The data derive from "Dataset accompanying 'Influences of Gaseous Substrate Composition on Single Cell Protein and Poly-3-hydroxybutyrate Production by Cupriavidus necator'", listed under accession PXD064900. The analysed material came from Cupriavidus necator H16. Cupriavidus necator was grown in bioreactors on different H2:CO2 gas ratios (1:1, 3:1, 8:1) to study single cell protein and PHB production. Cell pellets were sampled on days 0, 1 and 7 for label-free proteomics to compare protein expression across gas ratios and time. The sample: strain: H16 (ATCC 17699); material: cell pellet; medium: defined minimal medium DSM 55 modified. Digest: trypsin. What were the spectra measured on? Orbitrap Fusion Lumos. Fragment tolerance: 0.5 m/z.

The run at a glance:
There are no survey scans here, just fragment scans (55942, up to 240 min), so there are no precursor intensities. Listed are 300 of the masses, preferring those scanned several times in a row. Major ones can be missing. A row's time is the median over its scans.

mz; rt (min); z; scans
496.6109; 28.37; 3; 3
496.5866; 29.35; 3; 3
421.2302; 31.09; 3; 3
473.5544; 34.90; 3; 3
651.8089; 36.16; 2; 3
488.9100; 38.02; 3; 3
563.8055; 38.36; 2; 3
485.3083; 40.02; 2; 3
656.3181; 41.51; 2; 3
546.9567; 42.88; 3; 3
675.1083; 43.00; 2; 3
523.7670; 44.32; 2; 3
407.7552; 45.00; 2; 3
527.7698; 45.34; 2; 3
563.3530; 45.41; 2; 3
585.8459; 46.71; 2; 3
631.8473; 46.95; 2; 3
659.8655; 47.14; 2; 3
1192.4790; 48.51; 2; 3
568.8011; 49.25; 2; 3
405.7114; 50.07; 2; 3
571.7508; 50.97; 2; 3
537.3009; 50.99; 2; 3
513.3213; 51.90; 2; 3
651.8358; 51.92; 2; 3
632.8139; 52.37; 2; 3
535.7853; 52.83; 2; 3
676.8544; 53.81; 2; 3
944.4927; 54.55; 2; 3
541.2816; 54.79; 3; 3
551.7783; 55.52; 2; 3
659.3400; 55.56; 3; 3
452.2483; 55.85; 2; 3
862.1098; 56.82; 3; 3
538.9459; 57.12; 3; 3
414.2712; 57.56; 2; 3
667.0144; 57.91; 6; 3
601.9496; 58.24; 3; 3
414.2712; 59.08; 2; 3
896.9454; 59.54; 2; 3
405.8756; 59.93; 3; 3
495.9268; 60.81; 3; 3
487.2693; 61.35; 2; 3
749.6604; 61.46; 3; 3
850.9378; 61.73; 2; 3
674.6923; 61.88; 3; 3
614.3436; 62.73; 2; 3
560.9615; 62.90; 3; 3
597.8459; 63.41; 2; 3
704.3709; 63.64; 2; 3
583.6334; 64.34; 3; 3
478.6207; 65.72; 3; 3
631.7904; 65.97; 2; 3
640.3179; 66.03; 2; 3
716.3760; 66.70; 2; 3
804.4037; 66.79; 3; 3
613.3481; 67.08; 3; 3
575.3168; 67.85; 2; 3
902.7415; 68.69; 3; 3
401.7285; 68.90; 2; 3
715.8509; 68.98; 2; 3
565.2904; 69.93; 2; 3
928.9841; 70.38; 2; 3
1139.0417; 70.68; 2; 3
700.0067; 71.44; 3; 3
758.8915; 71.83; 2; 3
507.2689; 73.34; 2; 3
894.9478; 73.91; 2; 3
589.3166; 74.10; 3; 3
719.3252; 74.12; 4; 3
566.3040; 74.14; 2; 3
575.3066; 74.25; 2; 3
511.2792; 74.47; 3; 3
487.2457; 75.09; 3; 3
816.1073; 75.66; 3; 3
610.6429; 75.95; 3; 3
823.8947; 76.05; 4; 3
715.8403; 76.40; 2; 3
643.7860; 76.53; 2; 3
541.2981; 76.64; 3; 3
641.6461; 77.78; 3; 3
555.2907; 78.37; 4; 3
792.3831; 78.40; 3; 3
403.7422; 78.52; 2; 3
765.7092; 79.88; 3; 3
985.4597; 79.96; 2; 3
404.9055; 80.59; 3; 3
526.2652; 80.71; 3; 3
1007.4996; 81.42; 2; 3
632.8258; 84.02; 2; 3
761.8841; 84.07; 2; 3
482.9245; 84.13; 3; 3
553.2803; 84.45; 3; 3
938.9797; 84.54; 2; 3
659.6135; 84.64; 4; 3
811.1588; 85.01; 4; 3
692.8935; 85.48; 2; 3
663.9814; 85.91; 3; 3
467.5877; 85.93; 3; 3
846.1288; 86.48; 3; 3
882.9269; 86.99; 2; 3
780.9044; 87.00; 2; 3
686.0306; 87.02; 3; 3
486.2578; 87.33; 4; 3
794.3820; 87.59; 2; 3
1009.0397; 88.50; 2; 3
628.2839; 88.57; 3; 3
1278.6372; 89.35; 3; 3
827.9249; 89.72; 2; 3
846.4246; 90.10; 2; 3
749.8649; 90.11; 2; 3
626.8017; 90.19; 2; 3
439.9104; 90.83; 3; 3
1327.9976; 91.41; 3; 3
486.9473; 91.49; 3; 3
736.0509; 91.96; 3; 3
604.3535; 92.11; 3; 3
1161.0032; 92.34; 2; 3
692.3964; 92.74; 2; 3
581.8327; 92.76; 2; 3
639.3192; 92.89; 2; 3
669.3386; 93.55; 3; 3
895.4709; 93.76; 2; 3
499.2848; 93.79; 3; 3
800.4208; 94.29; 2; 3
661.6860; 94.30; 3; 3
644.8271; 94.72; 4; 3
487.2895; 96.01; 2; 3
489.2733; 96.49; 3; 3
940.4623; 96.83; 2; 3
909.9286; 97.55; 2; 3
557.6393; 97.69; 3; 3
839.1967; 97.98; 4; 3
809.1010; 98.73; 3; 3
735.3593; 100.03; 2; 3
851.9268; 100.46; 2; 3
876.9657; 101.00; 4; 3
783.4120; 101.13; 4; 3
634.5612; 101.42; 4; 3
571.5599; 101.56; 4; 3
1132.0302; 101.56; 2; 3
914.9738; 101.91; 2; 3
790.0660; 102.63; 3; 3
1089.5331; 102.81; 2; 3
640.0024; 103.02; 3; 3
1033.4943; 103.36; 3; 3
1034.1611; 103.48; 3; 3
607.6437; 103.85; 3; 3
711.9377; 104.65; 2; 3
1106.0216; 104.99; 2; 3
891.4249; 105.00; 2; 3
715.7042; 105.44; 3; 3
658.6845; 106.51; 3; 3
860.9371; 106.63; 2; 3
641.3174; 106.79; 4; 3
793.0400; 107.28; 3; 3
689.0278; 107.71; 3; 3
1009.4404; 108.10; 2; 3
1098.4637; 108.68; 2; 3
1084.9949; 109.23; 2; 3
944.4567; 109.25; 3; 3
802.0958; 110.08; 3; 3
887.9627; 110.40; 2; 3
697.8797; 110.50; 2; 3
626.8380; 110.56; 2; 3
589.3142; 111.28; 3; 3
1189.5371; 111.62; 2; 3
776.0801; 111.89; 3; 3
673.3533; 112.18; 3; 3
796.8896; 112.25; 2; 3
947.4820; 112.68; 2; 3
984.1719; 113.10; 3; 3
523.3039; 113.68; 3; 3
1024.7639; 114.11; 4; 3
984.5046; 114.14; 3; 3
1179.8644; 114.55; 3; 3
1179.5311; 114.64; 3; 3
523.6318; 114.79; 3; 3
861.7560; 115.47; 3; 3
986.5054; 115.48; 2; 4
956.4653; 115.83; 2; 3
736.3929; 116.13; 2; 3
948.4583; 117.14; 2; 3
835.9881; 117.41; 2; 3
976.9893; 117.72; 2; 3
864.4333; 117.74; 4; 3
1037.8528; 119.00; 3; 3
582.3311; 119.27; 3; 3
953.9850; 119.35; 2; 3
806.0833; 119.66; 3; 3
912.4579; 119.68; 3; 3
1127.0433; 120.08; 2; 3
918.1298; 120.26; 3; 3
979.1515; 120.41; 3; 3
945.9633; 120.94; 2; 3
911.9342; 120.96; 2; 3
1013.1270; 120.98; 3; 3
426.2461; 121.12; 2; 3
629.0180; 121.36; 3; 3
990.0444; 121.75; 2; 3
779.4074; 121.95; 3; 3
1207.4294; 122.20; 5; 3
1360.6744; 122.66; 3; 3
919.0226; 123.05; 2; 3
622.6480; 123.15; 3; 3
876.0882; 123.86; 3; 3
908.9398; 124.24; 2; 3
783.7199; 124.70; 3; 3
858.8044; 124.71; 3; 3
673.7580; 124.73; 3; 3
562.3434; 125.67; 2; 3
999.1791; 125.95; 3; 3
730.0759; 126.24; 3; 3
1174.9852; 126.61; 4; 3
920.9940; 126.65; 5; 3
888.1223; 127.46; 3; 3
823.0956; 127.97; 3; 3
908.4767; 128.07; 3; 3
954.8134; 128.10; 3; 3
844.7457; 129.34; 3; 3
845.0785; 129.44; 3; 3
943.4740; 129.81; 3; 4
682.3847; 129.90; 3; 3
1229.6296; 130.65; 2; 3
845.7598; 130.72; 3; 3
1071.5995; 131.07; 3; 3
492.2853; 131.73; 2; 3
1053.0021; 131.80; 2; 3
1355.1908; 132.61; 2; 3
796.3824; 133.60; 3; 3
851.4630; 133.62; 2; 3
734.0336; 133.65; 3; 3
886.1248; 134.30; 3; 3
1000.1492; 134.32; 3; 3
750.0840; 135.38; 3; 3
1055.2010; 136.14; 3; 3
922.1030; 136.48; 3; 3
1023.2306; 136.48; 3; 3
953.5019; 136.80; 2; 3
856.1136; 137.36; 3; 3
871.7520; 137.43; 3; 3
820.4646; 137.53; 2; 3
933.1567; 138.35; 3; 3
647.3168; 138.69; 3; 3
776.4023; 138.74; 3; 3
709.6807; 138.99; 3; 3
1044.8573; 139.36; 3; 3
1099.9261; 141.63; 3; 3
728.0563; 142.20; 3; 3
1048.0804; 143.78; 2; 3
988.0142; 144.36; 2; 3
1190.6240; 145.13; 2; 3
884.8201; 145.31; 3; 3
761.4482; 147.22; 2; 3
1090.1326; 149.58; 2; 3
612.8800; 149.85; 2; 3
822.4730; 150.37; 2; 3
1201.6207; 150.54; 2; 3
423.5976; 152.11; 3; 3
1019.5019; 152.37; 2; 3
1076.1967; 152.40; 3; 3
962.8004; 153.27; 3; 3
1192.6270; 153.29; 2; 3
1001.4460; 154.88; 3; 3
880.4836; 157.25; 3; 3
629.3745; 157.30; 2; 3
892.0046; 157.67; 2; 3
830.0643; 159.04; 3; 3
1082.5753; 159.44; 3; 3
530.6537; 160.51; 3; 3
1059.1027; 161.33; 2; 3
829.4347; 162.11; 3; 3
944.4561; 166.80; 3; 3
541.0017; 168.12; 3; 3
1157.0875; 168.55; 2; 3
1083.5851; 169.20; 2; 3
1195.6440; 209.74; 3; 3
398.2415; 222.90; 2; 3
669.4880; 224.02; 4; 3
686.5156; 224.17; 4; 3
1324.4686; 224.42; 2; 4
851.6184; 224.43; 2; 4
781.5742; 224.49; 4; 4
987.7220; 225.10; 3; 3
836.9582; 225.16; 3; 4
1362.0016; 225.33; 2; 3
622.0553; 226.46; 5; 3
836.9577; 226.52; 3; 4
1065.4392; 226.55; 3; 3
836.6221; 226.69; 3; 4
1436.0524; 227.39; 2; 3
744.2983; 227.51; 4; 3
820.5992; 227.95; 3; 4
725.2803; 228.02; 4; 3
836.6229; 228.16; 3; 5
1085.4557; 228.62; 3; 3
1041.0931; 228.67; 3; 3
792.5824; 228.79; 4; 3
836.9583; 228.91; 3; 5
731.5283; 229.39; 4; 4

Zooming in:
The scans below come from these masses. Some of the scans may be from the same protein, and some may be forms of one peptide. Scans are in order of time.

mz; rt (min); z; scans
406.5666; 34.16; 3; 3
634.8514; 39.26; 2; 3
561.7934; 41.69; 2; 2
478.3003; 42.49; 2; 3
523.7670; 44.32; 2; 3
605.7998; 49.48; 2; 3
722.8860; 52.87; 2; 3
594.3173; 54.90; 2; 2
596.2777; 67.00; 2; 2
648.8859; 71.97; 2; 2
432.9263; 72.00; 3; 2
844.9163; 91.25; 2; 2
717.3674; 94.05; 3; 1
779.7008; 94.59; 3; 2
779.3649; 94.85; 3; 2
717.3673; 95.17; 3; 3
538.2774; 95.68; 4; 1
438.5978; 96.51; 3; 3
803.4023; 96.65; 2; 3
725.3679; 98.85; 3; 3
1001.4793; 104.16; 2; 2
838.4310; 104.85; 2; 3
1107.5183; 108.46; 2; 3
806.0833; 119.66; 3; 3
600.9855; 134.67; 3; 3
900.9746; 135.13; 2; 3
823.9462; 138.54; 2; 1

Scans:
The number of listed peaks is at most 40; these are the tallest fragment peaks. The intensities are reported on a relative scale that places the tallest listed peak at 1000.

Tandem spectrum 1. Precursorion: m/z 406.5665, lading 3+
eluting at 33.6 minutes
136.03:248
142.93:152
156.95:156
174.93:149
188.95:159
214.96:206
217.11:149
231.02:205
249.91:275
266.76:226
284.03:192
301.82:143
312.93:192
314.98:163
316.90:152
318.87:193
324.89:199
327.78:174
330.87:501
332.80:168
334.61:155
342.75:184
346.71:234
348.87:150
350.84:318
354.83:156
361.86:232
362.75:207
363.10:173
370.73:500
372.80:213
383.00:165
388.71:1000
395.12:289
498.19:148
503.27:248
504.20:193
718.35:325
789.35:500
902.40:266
Leading candidate: VSELASQTVKR
How sure: 99%
Lower-ranked matches: -
Source protein: Aldehyde dehydrogenase family protein (H16_A1919, Q0KAF1)
Peaks accounted for:
* 174.93 = y1
* 503.27 = y4
* 718.35 = y6
* 789.35 = y7
* 395.12 = y7^2
* 902.40 = y8
* 156.95 = y1-18
* 350.84 = y6-18^2

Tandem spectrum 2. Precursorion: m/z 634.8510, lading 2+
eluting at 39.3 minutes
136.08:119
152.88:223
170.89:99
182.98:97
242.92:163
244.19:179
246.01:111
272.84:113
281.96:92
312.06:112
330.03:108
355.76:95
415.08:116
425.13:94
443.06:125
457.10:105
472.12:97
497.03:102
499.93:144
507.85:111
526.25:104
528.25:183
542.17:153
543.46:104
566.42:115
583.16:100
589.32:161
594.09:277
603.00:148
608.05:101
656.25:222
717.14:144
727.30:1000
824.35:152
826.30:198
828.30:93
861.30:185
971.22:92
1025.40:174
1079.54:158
Leading candidate: EAEIVAQAGRPK
How sure: 99%
Lower-ranked matches: -
Source protein: Protein translocase subunit SecA (secA, Q0K6N3)
Peaks accounted for:
* 244.19 = y2
* 457.10 = y4
* 528.25 = y5
* 656.25 = y6
* 727.30 = y7
* 826.30 = y8
* 330.03 = b3
* 443.06 = b4
* 542.17 = b5
* 1025.40 = b10
* 182.98 = b2-18
* 312.06 = b3-18
* 425.13 = b4-18
* 415.08 = a4

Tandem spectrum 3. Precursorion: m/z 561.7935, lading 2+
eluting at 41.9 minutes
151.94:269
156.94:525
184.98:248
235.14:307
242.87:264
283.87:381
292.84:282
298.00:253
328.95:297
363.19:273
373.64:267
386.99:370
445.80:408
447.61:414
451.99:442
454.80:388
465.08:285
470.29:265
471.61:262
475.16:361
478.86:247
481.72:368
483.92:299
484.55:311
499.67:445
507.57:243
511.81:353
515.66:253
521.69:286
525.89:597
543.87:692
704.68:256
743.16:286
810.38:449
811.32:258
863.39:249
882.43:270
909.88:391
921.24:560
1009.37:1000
Leading candidate: IAQGNDTLYK
How sure: 90%
Lower-ranked matches: -
Source protein: Putative cytochrome c-type protein (nosC, Q7WX89)
Peaks accounted for:
* 810.38 = y7
* 1009.37 = y9
* 184.98 = b2
* 156.94 = a2
* 811.32 = y7 iso1

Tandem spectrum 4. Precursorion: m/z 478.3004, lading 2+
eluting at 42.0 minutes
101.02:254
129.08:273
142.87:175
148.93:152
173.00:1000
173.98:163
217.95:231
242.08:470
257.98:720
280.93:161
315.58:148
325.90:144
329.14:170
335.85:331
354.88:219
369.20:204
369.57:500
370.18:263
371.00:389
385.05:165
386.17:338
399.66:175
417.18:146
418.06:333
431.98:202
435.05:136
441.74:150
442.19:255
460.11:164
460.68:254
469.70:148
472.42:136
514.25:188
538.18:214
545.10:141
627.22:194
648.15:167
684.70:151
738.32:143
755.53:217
Leading candidate: SLQLKKPAA
How sure: 90%
Lower-ranked matches: -
Source protein: Aldehyde dehydrogenase family protein (H16_A1919, Q0KAF1)
Peaks accounted for:
* 257.98 = y3
* 386.17 = y4
* 514.25 = y5
* 627.22 = y6
* 755.53 = y7
* 329.14 = b3
* 442.19 = b4
* 173.00 = a2

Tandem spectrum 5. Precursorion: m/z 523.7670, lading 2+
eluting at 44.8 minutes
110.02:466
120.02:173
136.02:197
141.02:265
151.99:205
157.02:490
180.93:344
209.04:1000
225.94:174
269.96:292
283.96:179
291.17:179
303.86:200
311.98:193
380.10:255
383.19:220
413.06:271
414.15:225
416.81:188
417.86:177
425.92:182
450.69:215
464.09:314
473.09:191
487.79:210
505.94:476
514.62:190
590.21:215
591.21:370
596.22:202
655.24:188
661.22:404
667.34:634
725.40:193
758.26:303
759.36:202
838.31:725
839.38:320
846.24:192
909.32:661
Leading candidate: HALEGFTGSK
How sure: 99%
Lower-ranked matches: -
Source protein: Putative cytochrome c-type protein (nosC, Q7WX89)
Peaks accounted for:
* 291.17 = y3
* 596.22 = y6
* 725.40 = y7
* 838.31 = y8
* 909.32 = y9
* 209.04 = b2
* 655.24 = b6
* 450.69 = b9^2
* 180.93 = a2
* 514.62 = parent-18^2
* 120.02 = immonium F
* 839.38 = y8 iso1

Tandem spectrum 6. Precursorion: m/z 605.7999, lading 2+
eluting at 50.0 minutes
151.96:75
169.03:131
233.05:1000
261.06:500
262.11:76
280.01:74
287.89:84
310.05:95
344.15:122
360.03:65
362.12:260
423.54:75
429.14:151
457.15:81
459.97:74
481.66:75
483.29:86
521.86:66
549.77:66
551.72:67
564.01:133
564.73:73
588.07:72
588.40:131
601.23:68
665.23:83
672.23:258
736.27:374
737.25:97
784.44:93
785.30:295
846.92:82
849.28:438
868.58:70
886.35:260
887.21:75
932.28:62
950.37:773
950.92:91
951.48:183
Leading candidate: M[+15.9949]ITIATNM[+15.9949]AGR
How sure: 99%
Lower-ranked matches: -
Source protein: Protein translocase subunit SecA (secA, Q0K6N3)
Peaks accounted for:
* 665.23 = y6
* 736.27 = y7
* 849.28 = y8
* 950.37 = y9
* 261.06 = b2
* 362.12 = b3
* 932.28 = y9-18
* 344.15 = b3-18
* 457.15 = b4-18
* 233.05 = a2
* 737.25 = y7 iso1

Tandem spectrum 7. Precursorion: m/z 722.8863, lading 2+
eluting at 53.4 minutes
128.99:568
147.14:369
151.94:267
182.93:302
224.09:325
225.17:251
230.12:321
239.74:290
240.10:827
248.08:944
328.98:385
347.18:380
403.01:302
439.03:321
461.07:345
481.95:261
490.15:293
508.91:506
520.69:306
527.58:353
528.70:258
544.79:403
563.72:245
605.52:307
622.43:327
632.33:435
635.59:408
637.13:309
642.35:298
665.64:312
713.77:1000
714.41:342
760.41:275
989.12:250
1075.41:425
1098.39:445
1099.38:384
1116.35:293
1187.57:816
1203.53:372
Leading candidate: EKAQDLQDAVVTK
How sure: 99%
Lower-ranked matches: -
Source protein: Uncharacterized conserved protein (H16_A2820, Q0K7X3)
Peaks accounted for:
* 147.14 = y1
* 248.08 = y2
* 347.18 = y3
* 632.33 = y6
* 760.41 = y7
* 1116.35 = y10
* 1187.57 = y11
* 328.98 = b3
* 1098.39 = b10
* 128.99 = y1-18
* 240.10 = b2-18
* 230.12 = a2
* 713.77 = parent-18^2
* 1099.38 = b10 iso1

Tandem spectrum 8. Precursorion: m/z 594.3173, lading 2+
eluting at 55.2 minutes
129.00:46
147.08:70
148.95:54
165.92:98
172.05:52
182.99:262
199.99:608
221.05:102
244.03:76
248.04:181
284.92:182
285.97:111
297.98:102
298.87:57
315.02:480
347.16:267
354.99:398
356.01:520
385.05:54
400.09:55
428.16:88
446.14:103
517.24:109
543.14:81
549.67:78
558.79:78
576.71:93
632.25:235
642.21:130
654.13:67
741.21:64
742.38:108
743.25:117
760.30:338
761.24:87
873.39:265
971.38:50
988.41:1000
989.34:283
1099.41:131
Compared with scan 7, this peptide measures about 257.14 Da lighter. Recurring here: scan 7's y1, y2, y3, y6 and y7.
Leading candidate: AQDLQDAVVTK
How sure: 99%
Lower-ranked matches: -
Source protein: Uncharacterized conserved protein (H16_A2820, Q0K7X3)
Peaks accounted for:
* 147.08 = y1
* 248.04 = y2
* 347.16 = y3
* 446.14 = y4
* 517.24 = y5
* 632.25 = y6
* 760.30 = y7
* 873.39 = y8
* 988.41 = y9
* 558.79 = y10^2
* 199.99 = b2
* 315.02 = b3
* 428.16 = b4
* 129.00 = y1-18
* 743.25 = y7-17
* 971.38 = y9-17
* 1099.41 = y10-17
* 549.67 = y10-18^2
* 182.99 = b2-17
* 297.98 = b3-17
* 654.13 = b6-17
* 172.05 = a2
* 400.09 = a4
* 742.38 = b7 or y7-18
* 761.24 = y7 iso1
* 989.34 = y9 iso1

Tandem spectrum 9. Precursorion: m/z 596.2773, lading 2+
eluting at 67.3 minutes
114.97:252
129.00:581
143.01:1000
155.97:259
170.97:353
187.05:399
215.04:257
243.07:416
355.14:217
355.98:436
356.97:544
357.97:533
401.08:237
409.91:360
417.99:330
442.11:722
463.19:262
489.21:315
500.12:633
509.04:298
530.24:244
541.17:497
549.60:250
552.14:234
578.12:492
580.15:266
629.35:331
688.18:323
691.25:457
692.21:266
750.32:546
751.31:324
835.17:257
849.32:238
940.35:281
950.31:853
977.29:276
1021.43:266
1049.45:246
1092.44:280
Leading candidate: AAVDFM[+15.9949]VAQSH
How sure: 99%
Lower-ranked matches: -
Source protein: Putative cytochrome c-type protein (nosC, Q7WX89)
Peaks accounted for:
* 155.97 = y1
* 243.07 = y2
* 442.11 = y4
* 541.17 = y5
* 688.18 = y6
* 835.17 = y7
* 417.99 = y7^2
* 950.31 = y8
* 1049.45 = y9
* 143.01 = b2
* 356.97 = b4
* 750.32 = b7
* 114.97 = a2
* 751.31 = b7 iso1

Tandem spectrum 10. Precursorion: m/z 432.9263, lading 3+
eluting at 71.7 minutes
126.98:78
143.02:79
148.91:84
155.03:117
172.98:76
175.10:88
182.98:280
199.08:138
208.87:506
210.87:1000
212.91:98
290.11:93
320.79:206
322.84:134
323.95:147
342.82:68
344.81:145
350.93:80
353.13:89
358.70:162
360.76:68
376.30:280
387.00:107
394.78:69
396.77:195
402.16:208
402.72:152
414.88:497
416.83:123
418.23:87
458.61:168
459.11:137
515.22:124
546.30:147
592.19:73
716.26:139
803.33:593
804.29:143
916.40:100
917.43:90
Leading candidate: LGPLISAVQKDR
How sure: 99%
Lower-ranked matches: -
Source protein: Aldehyde dehydrogenase family protein (H16_A1919, Q0KAF1)
Peaks accounted for:
* 175.10 = y1
* 290.11 = y2
* 418.23 = y3
* 546.30 = y4
* 716.26 = y6
* 358.70 = y6^2
* 803.33 = y7
* 402.16 = y7^2
* 916.40 = y8
* 458.61 = y8^2
* 515.22 = y9^2
* 592.19 = y11^2
* 143.02 = a2
* 353.13 = a4
* 376.30 = b8^2 or y10^3
* 804.29 = y7 iso1

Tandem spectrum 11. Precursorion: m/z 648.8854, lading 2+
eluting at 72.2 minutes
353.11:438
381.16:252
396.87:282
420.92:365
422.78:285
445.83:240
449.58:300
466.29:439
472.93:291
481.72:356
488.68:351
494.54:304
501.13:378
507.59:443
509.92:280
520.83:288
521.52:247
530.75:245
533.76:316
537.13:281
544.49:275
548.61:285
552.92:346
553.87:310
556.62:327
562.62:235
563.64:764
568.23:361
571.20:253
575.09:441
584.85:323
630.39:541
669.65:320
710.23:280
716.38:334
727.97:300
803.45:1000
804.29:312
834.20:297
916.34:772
Same neutral mass as scan 10, at another charge. The peaks in common include that scan's y6, y7 and y8.
Leading candidate: LGPLISAVQKDR
How sure: 90%
Lower-ranked matches: -
Source protein: Aldehyde dehydrogenase family protein (H16_A1919, Q0KAF1)
Peaks accounted for:
* 716.38 = y6
* 803.45 = y7
* 916.34 = y8
* 381.16 = b4
* 804.29 = y7 iso1

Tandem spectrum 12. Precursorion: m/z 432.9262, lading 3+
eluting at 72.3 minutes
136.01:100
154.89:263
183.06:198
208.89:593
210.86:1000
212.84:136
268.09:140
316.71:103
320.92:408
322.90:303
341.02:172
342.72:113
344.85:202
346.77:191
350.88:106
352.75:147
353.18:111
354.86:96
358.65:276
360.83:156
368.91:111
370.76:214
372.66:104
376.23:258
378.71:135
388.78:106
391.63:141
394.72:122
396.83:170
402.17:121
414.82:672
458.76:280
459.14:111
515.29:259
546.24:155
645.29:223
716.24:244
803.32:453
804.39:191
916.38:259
Same precursor as scan 10. The peaks in common include that scan's y4, y6, y6^2, y7, y7^2, y8, y8^2 and y9^2.
Leading candidate: LGPLISAVQKDR
How sure: 99%
Lower-ranked matches: -
Source protein: Aldehyde dehydrogenase family protein (H16_A1919, Q0KAF1)
Peaks accounted for:
* 546.24 = y4
* 645.29 = y5
* 716.24 = y6
* 358.65 = y6^2
* 803.32 = y7
* 402.17 = y7^2
* 916.38 = y8
* 458.76 = y8^2
* 515.29 = y9^2
* 268.09 = b3
* 353.18 = a4
* 376.23 = b8^2 or y10^3
* 804.39 = y7 iso1

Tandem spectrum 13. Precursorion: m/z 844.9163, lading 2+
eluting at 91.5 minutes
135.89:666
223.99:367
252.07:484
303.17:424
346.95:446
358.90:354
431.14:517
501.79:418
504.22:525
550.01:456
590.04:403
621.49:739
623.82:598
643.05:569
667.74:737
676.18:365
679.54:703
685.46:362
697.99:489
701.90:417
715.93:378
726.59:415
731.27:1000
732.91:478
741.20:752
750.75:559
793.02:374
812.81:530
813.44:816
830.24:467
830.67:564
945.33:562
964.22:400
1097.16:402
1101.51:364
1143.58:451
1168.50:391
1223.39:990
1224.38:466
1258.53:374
Leading candidate: [-17.0265]-QLLQYDDVANDQRK
How sure: 99%
Lower-ranked matches: -
Source protein: Protein translocase subunit SecA (secA, Q0K6N3)
Peaks accounted for:
* 303.17 = y2
* 431.14 = y3
* 731.27 = y6
* 830.24 = y7
* 945.33 = y8
* 1223.39 = y10
* 676.18 = y11^2
* 732.91 = y12^2
* 1143.58 = b10
* 1258.53 = b11
* 135.89 = immonium Y
* 1224.38 = y10 iso1

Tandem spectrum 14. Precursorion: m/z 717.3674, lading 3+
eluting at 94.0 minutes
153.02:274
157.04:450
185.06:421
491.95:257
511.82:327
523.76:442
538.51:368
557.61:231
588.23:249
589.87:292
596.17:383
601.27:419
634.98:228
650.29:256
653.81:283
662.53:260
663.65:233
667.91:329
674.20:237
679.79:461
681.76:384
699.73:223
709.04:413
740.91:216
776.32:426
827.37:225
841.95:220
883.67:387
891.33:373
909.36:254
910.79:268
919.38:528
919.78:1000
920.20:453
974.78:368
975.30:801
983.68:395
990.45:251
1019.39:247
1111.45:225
Leading candidate: IAQGNDTLYKHALEGFTGSK
How sure: 90%
Lower-ranked matches: -
Source protein: Putative cytochrome c-type protein (nosC, Q7WX89)
Peaks accounted for:
* 596.17 = y6
* 909.36 = y9
* 523.76 = y10^2
* 588.23 = y11^2
* 776.32 = y14^2
* 891.33 = y16^2
* 919.78 = y17^2
* 983.68 = y18^2
* 1019.39 = y19^2
* 679.79 = y19^3
* 185.06 = b2
* 157.04 = a2

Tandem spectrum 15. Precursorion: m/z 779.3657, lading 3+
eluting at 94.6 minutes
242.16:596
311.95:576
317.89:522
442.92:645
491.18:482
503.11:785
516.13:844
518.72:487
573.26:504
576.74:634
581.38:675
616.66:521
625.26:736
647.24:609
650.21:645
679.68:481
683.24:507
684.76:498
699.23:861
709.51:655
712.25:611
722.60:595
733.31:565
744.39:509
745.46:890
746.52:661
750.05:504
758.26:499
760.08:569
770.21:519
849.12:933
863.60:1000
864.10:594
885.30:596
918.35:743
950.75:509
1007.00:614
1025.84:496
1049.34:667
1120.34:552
Leading candidate: GGSTSLQDGDVKAAVDFM[+15.9949]VAQSH
How sure: 90%
Lower-ranked matches: -
Source protein: Putative cytochrome c-type protein (nosC, Q7WX89)
Peaks accounted for:
* 1049.34 = y9
* 1120.34 = y10
* 503.11 = b6
* 918.35 = b10
* 573.26 = b12^2

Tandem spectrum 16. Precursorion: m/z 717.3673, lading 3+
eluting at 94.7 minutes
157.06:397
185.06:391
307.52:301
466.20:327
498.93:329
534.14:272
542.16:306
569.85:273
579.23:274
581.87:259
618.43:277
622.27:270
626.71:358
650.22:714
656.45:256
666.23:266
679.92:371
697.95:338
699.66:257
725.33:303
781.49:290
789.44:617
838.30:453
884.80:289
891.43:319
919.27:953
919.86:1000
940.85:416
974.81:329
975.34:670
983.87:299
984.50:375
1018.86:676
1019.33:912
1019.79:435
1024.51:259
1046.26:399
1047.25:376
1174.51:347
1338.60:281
The same precursor as scan 14. Recurring here: that scan's b2, y16^2, y17^2, y18^2, y19^2 and y19^3.
Leading candidate: IAQGNDTLYKHALEGFTGSK
How sure: 90%
Lower-ranked matches: -
Source protein: Putative cytochrome c-type protein (nosC, Q7WX89)
Peaks accounted for:
* 725.33 = y7
* 838.30 = y8
* 1174.51 = y11
* 891.43 = y16^2
* 919.86 = y17^2
* 983.87 = y18^2
* 1019.33 = y19^2
* 679.92 = y19^3
* 185.06 = b2
* 157.06 = a2

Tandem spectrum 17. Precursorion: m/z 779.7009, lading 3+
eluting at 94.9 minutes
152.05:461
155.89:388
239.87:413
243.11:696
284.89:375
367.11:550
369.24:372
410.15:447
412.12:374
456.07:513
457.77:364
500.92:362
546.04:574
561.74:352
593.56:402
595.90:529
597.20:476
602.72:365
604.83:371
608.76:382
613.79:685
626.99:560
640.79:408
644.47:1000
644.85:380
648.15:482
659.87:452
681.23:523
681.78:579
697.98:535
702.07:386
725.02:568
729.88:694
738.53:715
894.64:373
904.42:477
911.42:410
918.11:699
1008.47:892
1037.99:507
Leading candidate: GGSTSLQDGDVKAAVDFM[+15.9949]VAQSH via the M+1 peak
How sure: 25%
Lower-ranked matches: -
Source protein: Putative cytochrome c-type protein (nosC, Q7WX89), if the peptide is right
Peaks accounted for:
* 155.89 = y1
* 243.11 = y2
* 608.76 = b13^2
* 644.47 = b14^2

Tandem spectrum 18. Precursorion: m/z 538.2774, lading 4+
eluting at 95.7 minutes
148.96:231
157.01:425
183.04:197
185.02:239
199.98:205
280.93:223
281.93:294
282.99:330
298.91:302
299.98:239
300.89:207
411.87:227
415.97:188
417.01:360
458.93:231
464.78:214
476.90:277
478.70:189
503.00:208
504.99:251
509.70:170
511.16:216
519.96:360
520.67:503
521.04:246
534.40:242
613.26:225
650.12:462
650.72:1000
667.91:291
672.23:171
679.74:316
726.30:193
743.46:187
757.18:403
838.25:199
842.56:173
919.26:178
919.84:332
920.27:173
The same neutral mass as scan 14, at another charge, but 2 min later. The peaks in common include scan 14's b2, y17^2 and y19^3.
Leading candidate: IAQGNDTLYKHALEGFTGSK
How sure: 90%
Lower-ranked matches: -
Source protein: Putative cytochrome c-type protein (nosC, Q7WX89)
Peaks accounted for:
* 298.91 = y6^2
* 838.25 = y8
* 726.30 = y13^2
* 919.84 = y17^2
* 679.74 = y19^3
* 185.02 = b2
* 157.01 = a2

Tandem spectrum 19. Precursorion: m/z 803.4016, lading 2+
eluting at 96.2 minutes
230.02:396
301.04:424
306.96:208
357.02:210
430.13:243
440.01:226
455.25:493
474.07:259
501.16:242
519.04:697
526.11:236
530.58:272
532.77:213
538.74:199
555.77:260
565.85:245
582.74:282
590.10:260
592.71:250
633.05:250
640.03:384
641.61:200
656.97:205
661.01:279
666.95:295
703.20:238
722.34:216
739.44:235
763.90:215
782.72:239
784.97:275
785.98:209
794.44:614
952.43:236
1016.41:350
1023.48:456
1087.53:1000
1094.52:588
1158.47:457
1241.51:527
Leading candidate: TGAAM[+15.9949]AAAELALAGM[+15.9949]PK
How sure: 99%
Lower-ranked matches: -
Source protein: Protein translocase subunit SecA (secA, Q0K6N3)
Peaks accounted for:
* 703.20 = y7
* 1016.41 = y10
* 1087.53 = y11
* 1158.47 = y12
* 230.02 = b3
* 301.04 = b4
* 590.10 = b7
* 430.13 = y4-18 or b5-18
* 501.16 = y5-18 or b6-18
* 519.04 = y5 or b6
* 794.44 = parent-18^2

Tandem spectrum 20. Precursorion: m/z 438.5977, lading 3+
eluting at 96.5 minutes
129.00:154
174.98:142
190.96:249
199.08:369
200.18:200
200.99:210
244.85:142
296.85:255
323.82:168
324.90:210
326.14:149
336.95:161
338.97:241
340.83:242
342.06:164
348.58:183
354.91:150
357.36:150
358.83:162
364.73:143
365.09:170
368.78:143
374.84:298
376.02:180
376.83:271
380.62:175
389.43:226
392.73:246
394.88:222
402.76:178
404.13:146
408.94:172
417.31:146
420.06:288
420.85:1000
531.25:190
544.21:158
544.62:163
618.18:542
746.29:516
Leading candidate: LLDLIKNEVTR
How sure: 40%
Lower-ranked matches: -
Source protein: Protein translocase subunit SecA (secA, Q0K6N3), if the peptide is right
Peaks accounted for:
* 174.98 = y1
* 618.18 = y5
* 746.29 = y6
* 544.62 = y9^2
* 348.58 = b6^2
* 199.08 = a2

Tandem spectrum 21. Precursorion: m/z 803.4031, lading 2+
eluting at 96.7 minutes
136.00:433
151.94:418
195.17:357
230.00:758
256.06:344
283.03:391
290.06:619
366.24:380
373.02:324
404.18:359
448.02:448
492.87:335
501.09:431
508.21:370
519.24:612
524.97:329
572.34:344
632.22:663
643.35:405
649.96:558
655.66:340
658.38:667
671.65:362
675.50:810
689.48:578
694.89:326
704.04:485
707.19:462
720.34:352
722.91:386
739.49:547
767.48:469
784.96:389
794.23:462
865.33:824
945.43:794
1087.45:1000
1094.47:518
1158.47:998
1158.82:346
The same precursor as scan 19. Recurring here: that scan's b3, y11 and y12.
Leading candidate: TGAAM[+15.9949]AAAELALAGM[+15.9949]PK
How sure: 90%
Lower-ranked matches: -
Source protein: Protein translocase subunit SecA (secA, Q0K6N3)
Peaks accounted for:
* 519.24 = y5
* 632.22 = y6
* 945.43 = y9
* 1087.45 = y11
* 1158.47 = y12
* 230.00 = b3
* 283.03 = b4-18
* 448.02 = b5 or y4
* 501.09 = b6-18 or y5-18
* 794.23 = parent-18^2

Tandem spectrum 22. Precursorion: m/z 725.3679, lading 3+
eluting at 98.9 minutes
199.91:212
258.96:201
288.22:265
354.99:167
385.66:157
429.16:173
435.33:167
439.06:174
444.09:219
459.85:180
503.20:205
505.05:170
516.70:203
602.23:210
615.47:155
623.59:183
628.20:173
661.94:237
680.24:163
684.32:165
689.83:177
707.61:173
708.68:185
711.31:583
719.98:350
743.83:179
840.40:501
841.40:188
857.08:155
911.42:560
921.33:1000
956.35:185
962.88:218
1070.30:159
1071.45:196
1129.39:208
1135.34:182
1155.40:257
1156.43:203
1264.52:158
Leading candidate: LRNDVLEAQDVGDM[+15.9949]VTNLR
How sure: 90%
Lower-ranked matches: -
Source protein: Protein translocase subunit SecA (secA, Q0K6N3)
Peaks accounted for:
* 288.22 = y2
* 503.20 = y4
* 602.23 = y5
* 921.33 = y8
* 1135.34 = y10
* 711.31 = b6
* 840.40 = b7
* 911.42 = b8
* 841.40 = b7 iso1

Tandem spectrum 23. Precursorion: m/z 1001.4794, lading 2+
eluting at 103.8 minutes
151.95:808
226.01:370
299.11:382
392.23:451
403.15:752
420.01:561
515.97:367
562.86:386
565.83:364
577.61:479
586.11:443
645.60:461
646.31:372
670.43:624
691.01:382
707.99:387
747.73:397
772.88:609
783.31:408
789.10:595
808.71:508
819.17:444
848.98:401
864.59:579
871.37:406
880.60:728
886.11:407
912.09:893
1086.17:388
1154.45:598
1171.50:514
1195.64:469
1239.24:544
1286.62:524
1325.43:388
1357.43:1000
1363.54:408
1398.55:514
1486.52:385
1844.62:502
Leading candidate: [-17.0265]-QSGFIEADPNLSDAEKAAR
How sure: 90%
Lower-ranked matches: -
Source protein: Protein translocase subunit SecA (secA, Q0K6N3)
Peaks accounted for:
* 645.60 = y6
* 1171.50 = y11
* 1286.62 = y12
* 1486.52 = y14
* 403.15 = b4
* 299.11 = y3-18
* 1357.43 = b13 or y13

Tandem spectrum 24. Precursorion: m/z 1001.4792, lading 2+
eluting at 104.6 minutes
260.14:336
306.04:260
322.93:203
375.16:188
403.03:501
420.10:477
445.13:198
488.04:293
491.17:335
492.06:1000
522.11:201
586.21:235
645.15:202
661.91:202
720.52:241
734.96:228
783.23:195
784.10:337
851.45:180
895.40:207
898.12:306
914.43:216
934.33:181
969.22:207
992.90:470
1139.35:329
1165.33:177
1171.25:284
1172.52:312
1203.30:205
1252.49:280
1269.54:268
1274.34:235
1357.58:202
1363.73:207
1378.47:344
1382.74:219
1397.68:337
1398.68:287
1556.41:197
Leading candidate: [-17.0265]-QSGFIEADPNLSDAEKAAR
How sure: 90%
Lower-ranked matches: -
Source protein: Protein translocase subunit SecA (secA, Q0K6N3)
Peaks accounted for:
* 445.13 = y4
* 586.21 = y11^2
* 403.03 = b4
* 645.15 = b6
* 914.43 = b18^2
* 1269.54 = y12-17
* 734.96 = y14-18^2
* 375.16 = a4
* 1357.58 = y13 or b13
* 992.90 = parent-18^2

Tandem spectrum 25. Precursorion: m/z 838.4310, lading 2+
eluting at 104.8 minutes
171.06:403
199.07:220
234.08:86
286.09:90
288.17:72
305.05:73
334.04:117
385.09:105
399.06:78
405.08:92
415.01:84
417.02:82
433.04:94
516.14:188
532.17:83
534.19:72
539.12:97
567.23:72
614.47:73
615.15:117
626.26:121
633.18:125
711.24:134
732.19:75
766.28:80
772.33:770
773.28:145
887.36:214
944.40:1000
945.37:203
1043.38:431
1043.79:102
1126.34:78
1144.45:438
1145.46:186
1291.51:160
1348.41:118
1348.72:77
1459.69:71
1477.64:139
Leading candidate: VVEGFTVGDPLQEASK
How sure: 99%
Lower-ranked matches: -
Source protein: Aldehyde dehydrogenase family protein (H16_A1919, Q0KAF1)
Peaks accounted for:
* 234.08 = y2
* 305.05 = y3
* 772.33 = y7
* 887.36 = y8
* 944.40 = y9
* 1043.38 = y10
* 1144.45 = y11
* 1291.51 = y12
* 1348.72 = y13
* 1477.64 = y14
* 199.07 = b2
* 385.09 = b4
* 532.17 = b5
* 633.18 = b6
* 732.19 = b7
* 288.17 = y3-17
* 417.02 = y4-17
* 1126.34 = y11-18
* 1459.69 = y14-18
* 615.15 = b6-18
* 171.06 = a2
* 773.28 = y7 iso1
* 945.37 = y9 iso1
* 1145.46 = y11 iso1

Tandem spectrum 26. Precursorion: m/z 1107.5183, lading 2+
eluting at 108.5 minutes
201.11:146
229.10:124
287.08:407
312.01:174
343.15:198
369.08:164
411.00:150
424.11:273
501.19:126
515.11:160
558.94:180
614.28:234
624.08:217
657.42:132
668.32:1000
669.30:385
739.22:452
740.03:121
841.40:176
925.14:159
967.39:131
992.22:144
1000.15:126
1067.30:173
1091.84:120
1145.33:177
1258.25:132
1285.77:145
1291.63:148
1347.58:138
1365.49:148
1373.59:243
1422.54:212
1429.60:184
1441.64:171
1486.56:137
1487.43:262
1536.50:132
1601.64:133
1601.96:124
Leading candidate: TGQVDINGGPFNM[+15.9949]QAPFGGYK
How sure: 90%
Lower-ranked matches: -
Source protein: Aldehyde dehydrogenase family protein (H16_A1919, Q0KAF1)
Peaks accounted for:
* 424.11 = y4
* 668.32 = y6
* 739.22 = y7
* 1429.60 = y13
* 1486.56 = y14
* 287.08 = b3
* 501.19 = b5
* 614.28 = b6
* 1347.58 = b13
* 369.08 = b4-17
* 669.30 = y6 iso1
* 740.03 = y7 iso1

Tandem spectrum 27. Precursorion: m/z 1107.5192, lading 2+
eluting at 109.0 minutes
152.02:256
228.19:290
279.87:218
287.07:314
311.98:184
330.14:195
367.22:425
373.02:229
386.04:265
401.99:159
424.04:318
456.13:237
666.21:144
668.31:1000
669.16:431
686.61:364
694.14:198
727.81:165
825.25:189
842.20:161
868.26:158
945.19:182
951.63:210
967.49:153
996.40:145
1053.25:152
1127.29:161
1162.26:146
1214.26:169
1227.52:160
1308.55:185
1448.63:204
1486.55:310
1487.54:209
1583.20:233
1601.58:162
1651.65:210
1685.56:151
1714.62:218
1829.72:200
The same precursor as scan 26. Shared peaks include that scan's b3, y4, y6 and y14.
Leading candidate: TGQVDINGGPFNM[+15.9949]QAPFGGYK
How sure: 80%
Lower-ranked matches: TGQVDINGGPFNMQAPYGGYK, 5%
Source protein: Aldehyde dehydrogenase family protein (H16_A1919, Q0KAF1), if the peptide is right
Peaks accounted for, taking the likeliest candidate:
* 367.22 = y3
* 424.04 = y4
* 668.31 = y6
* 686.61 = y12^2
* 1486.55 = y14
* 287.07 = b3
* 386.04 = b4
* 842.20 = b9
* 996.40 = y9-18
* 825.25 = b9-17
* 1829.72 = b18-18
* 669.16 = y6 iso1
* 1487.54 = y14 iso1

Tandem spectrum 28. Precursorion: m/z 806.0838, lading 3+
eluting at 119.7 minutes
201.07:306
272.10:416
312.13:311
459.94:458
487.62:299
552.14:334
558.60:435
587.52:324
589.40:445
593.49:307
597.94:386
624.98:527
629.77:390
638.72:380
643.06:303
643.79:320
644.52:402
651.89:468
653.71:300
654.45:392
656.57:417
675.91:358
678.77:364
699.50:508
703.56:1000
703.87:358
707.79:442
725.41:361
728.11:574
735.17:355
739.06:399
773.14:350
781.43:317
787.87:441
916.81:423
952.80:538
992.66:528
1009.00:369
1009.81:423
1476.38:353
Leading candidate: TVAQINALEPKFEQLSDDELR
How sure: 90%
Lower-ranked matches: -
Source protein: Protein translocase subunit SecA (secA, Q0K6N3)
Peaks accounted for:
* 739.06 = y12^2
* 952.80 = y16^2
* 1009.00 = y17^2
* 201.07 = b2
* 272.10 = b3

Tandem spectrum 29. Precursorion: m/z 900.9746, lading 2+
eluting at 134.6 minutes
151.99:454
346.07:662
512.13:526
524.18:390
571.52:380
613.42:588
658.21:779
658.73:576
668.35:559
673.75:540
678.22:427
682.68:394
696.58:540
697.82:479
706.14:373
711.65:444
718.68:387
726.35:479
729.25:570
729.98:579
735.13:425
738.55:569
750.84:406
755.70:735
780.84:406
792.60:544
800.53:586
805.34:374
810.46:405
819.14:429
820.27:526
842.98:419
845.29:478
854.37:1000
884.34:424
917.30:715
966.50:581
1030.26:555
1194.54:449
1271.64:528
Leading candidate: SEELAQLIAGEVGM[+15.9949]PIK
How sure: 90%
Lower-ranked matches: -
Source protein: Aldehyde dehydrogenase family protein (H16_A1919, Q0KAF1)
Peaks accounted for:
* 917.30 = y9
* 1030.26 = y10
* 1271.64 = y12
* 346.07 = b3
* 658.21 = b6
* 884.34 = b8
* 512.13 = b5-18

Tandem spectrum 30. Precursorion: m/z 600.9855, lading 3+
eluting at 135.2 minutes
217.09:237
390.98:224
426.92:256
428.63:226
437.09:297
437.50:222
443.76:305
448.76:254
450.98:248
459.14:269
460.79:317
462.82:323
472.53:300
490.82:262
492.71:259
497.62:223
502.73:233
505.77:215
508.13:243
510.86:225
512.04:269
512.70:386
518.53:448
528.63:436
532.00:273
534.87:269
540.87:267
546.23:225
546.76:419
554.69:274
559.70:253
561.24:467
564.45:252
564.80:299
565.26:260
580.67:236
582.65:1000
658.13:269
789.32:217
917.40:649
Leading candidate: SEELAQLIAGEVGM[+15.9949]PIK
How sure: 90%
Lower-ranked matches: -
Source protein: Aldehyde dehydrogenase family protein (H16_A1919, Q0KAF1)
Peaks accounted for:
* 561.24 = y5
* 789.32 = y7
* 917.40 = y9
* 217.09 = b2
* 658.13 = b6
* 459.14 = b4 or y9^2

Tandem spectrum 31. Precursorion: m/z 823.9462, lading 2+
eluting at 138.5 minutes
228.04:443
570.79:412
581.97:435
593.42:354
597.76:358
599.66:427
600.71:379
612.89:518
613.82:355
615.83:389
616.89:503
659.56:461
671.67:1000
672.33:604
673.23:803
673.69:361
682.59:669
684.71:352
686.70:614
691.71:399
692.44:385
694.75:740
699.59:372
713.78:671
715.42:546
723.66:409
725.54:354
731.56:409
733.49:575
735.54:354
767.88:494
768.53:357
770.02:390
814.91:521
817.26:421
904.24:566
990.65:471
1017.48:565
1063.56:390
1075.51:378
Leading candidate: SDVKTVLSDAEELLK
How sure: 90%
Lower-ranked matches: -
Source protein: Uncharacterized conserved protein (H16_A2820, Q0K7X3)
Peaks accounted for:
* 817.26 = y7
* 904.24 = y8
* 1017.48 = y9
* 673.23 = y12^2
* 814.91 = parent-18^2

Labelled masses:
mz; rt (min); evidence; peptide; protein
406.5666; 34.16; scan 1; VSELASQTVKR; Aldehyde dehydrogenase family protein (Q0KAF1)
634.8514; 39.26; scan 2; EAEIVAQAGRPK; secA
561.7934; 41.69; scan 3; IAQGNDTLYK; nosC
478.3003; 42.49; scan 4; SLQLKKPAA; Aldehyde dehydrogenase family protein (Q0KAF1)
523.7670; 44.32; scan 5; HALEGFTGSK; nosC
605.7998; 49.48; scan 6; M[+15.9949]ITIATNM[+15.9949]AGR; secA
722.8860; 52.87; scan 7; EKAQDLQDAVVTK; Uncharacterized conserved protein (Q0K7X3)
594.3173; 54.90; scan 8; AQDLQDAVVTK; Uncharacterized conserved protein (Q0K7X3)
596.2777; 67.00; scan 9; AAVDFM[+15.9949]VAQSH; nosC
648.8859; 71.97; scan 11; LGPLISAVQKDR; Aldehyde dehydrogenase family protein (Q0KAF1)
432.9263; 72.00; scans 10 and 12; LGPLISAVQKDR; Aldehyde dehydrogenase family protein (Q0KAF1)
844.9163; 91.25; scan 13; [-17.0265]-QLLQYDDVANDQRK; secA
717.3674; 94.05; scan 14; IAQGNDTLYKHALEGFTGSK; nosC
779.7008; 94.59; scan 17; GGSTSLQDGDVKAAVDFM[+15.9949]VAQSH via the M+1 peak (only a guess); nosC, if the peptide is right
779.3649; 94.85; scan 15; GGSTSLQDGDVKAAVDFM[+15.9949]VAQSH; nosC
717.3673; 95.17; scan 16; IAQGNDTLYKHALEGFTGSK; nosC
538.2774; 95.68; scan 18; IAQGNDTLYKHALEGFTGSK; nosC
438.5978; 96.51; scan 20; LLDLIKNEVTR (only a guess); secA, if the peptide is right
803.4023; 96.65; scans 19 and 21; TGAAM[+15.9949]AAAELALAGM[+15.9949]PK; secA
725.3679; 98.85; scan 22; LRNDVLEAQDVGDM[+15.9949]VTNLR; secA
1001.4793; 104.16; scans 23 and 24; [-17.0265]-QSGFIEADPNLSDAEKAAR; secA
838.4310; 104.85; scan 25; VVEGFTVGDPLQEASK; Aldehyde dehydrogenase family protein (Q0KAF1)
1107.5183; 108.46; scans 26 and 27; TGQVDINGGPFNM[+15.9949]QAPFGGYK; Aldehyde dehydrogenase family protein (Q0KAF1)
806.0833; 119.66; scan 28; TVAQINALEPKFEQLSDDELR; secA
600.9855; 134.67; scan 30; SEELAQLIAGEVGM[+15.9949]PIK; Aldehyde dehydrogenase family protein (Q0KAF1)
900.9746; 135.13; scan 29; SEELAQLIAGEVGM[+15.9949]PIK; Aldehyde dehydrogenase family protein (Q0KAF1)
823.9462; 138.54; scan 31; SDVKTVLSDAEELLK; Uncharacterized conserved protein (Q0K7X3)

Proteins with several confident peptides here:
- Scans 1, 4, 10, 11, 12, 25, 26, 29 and 30: 6 peptides of Aldehyde dehydrogenase family protein (H16_A1919, Q0KAF1). These scans cover residues 81-97, 231-241, 302-329, 428-448 and 469-477 of its 477 residues. Scan 27 may belong here too.
- Scans 2, 6, 13, 19, 21, 22, 23, 24 and 28: 7 peptides of Protein translocase subunit SecA (secA, Q0K6N3). These scans cover residues 24-44, 490-512, 525-543, 654-667, 672-690 and 886-902 of its 925 residues. Scan 20 may belong here too.
- Scans 3, 5, 9, 14, 15, 16 and 18: 5 peptides of Putative cytochrome c-type protein (nosC, Q7WX89). These scans cover residues 84-103 and 110-132 of its 132 residues. Scan 17 may belong here too.
- Scans 7, 8 and 31: 3 peptides of Uncharacterized conserved protein (H16_A2820, Q0K7X3). These scans cover residues 19-33 and 59-71 of its 108 residues.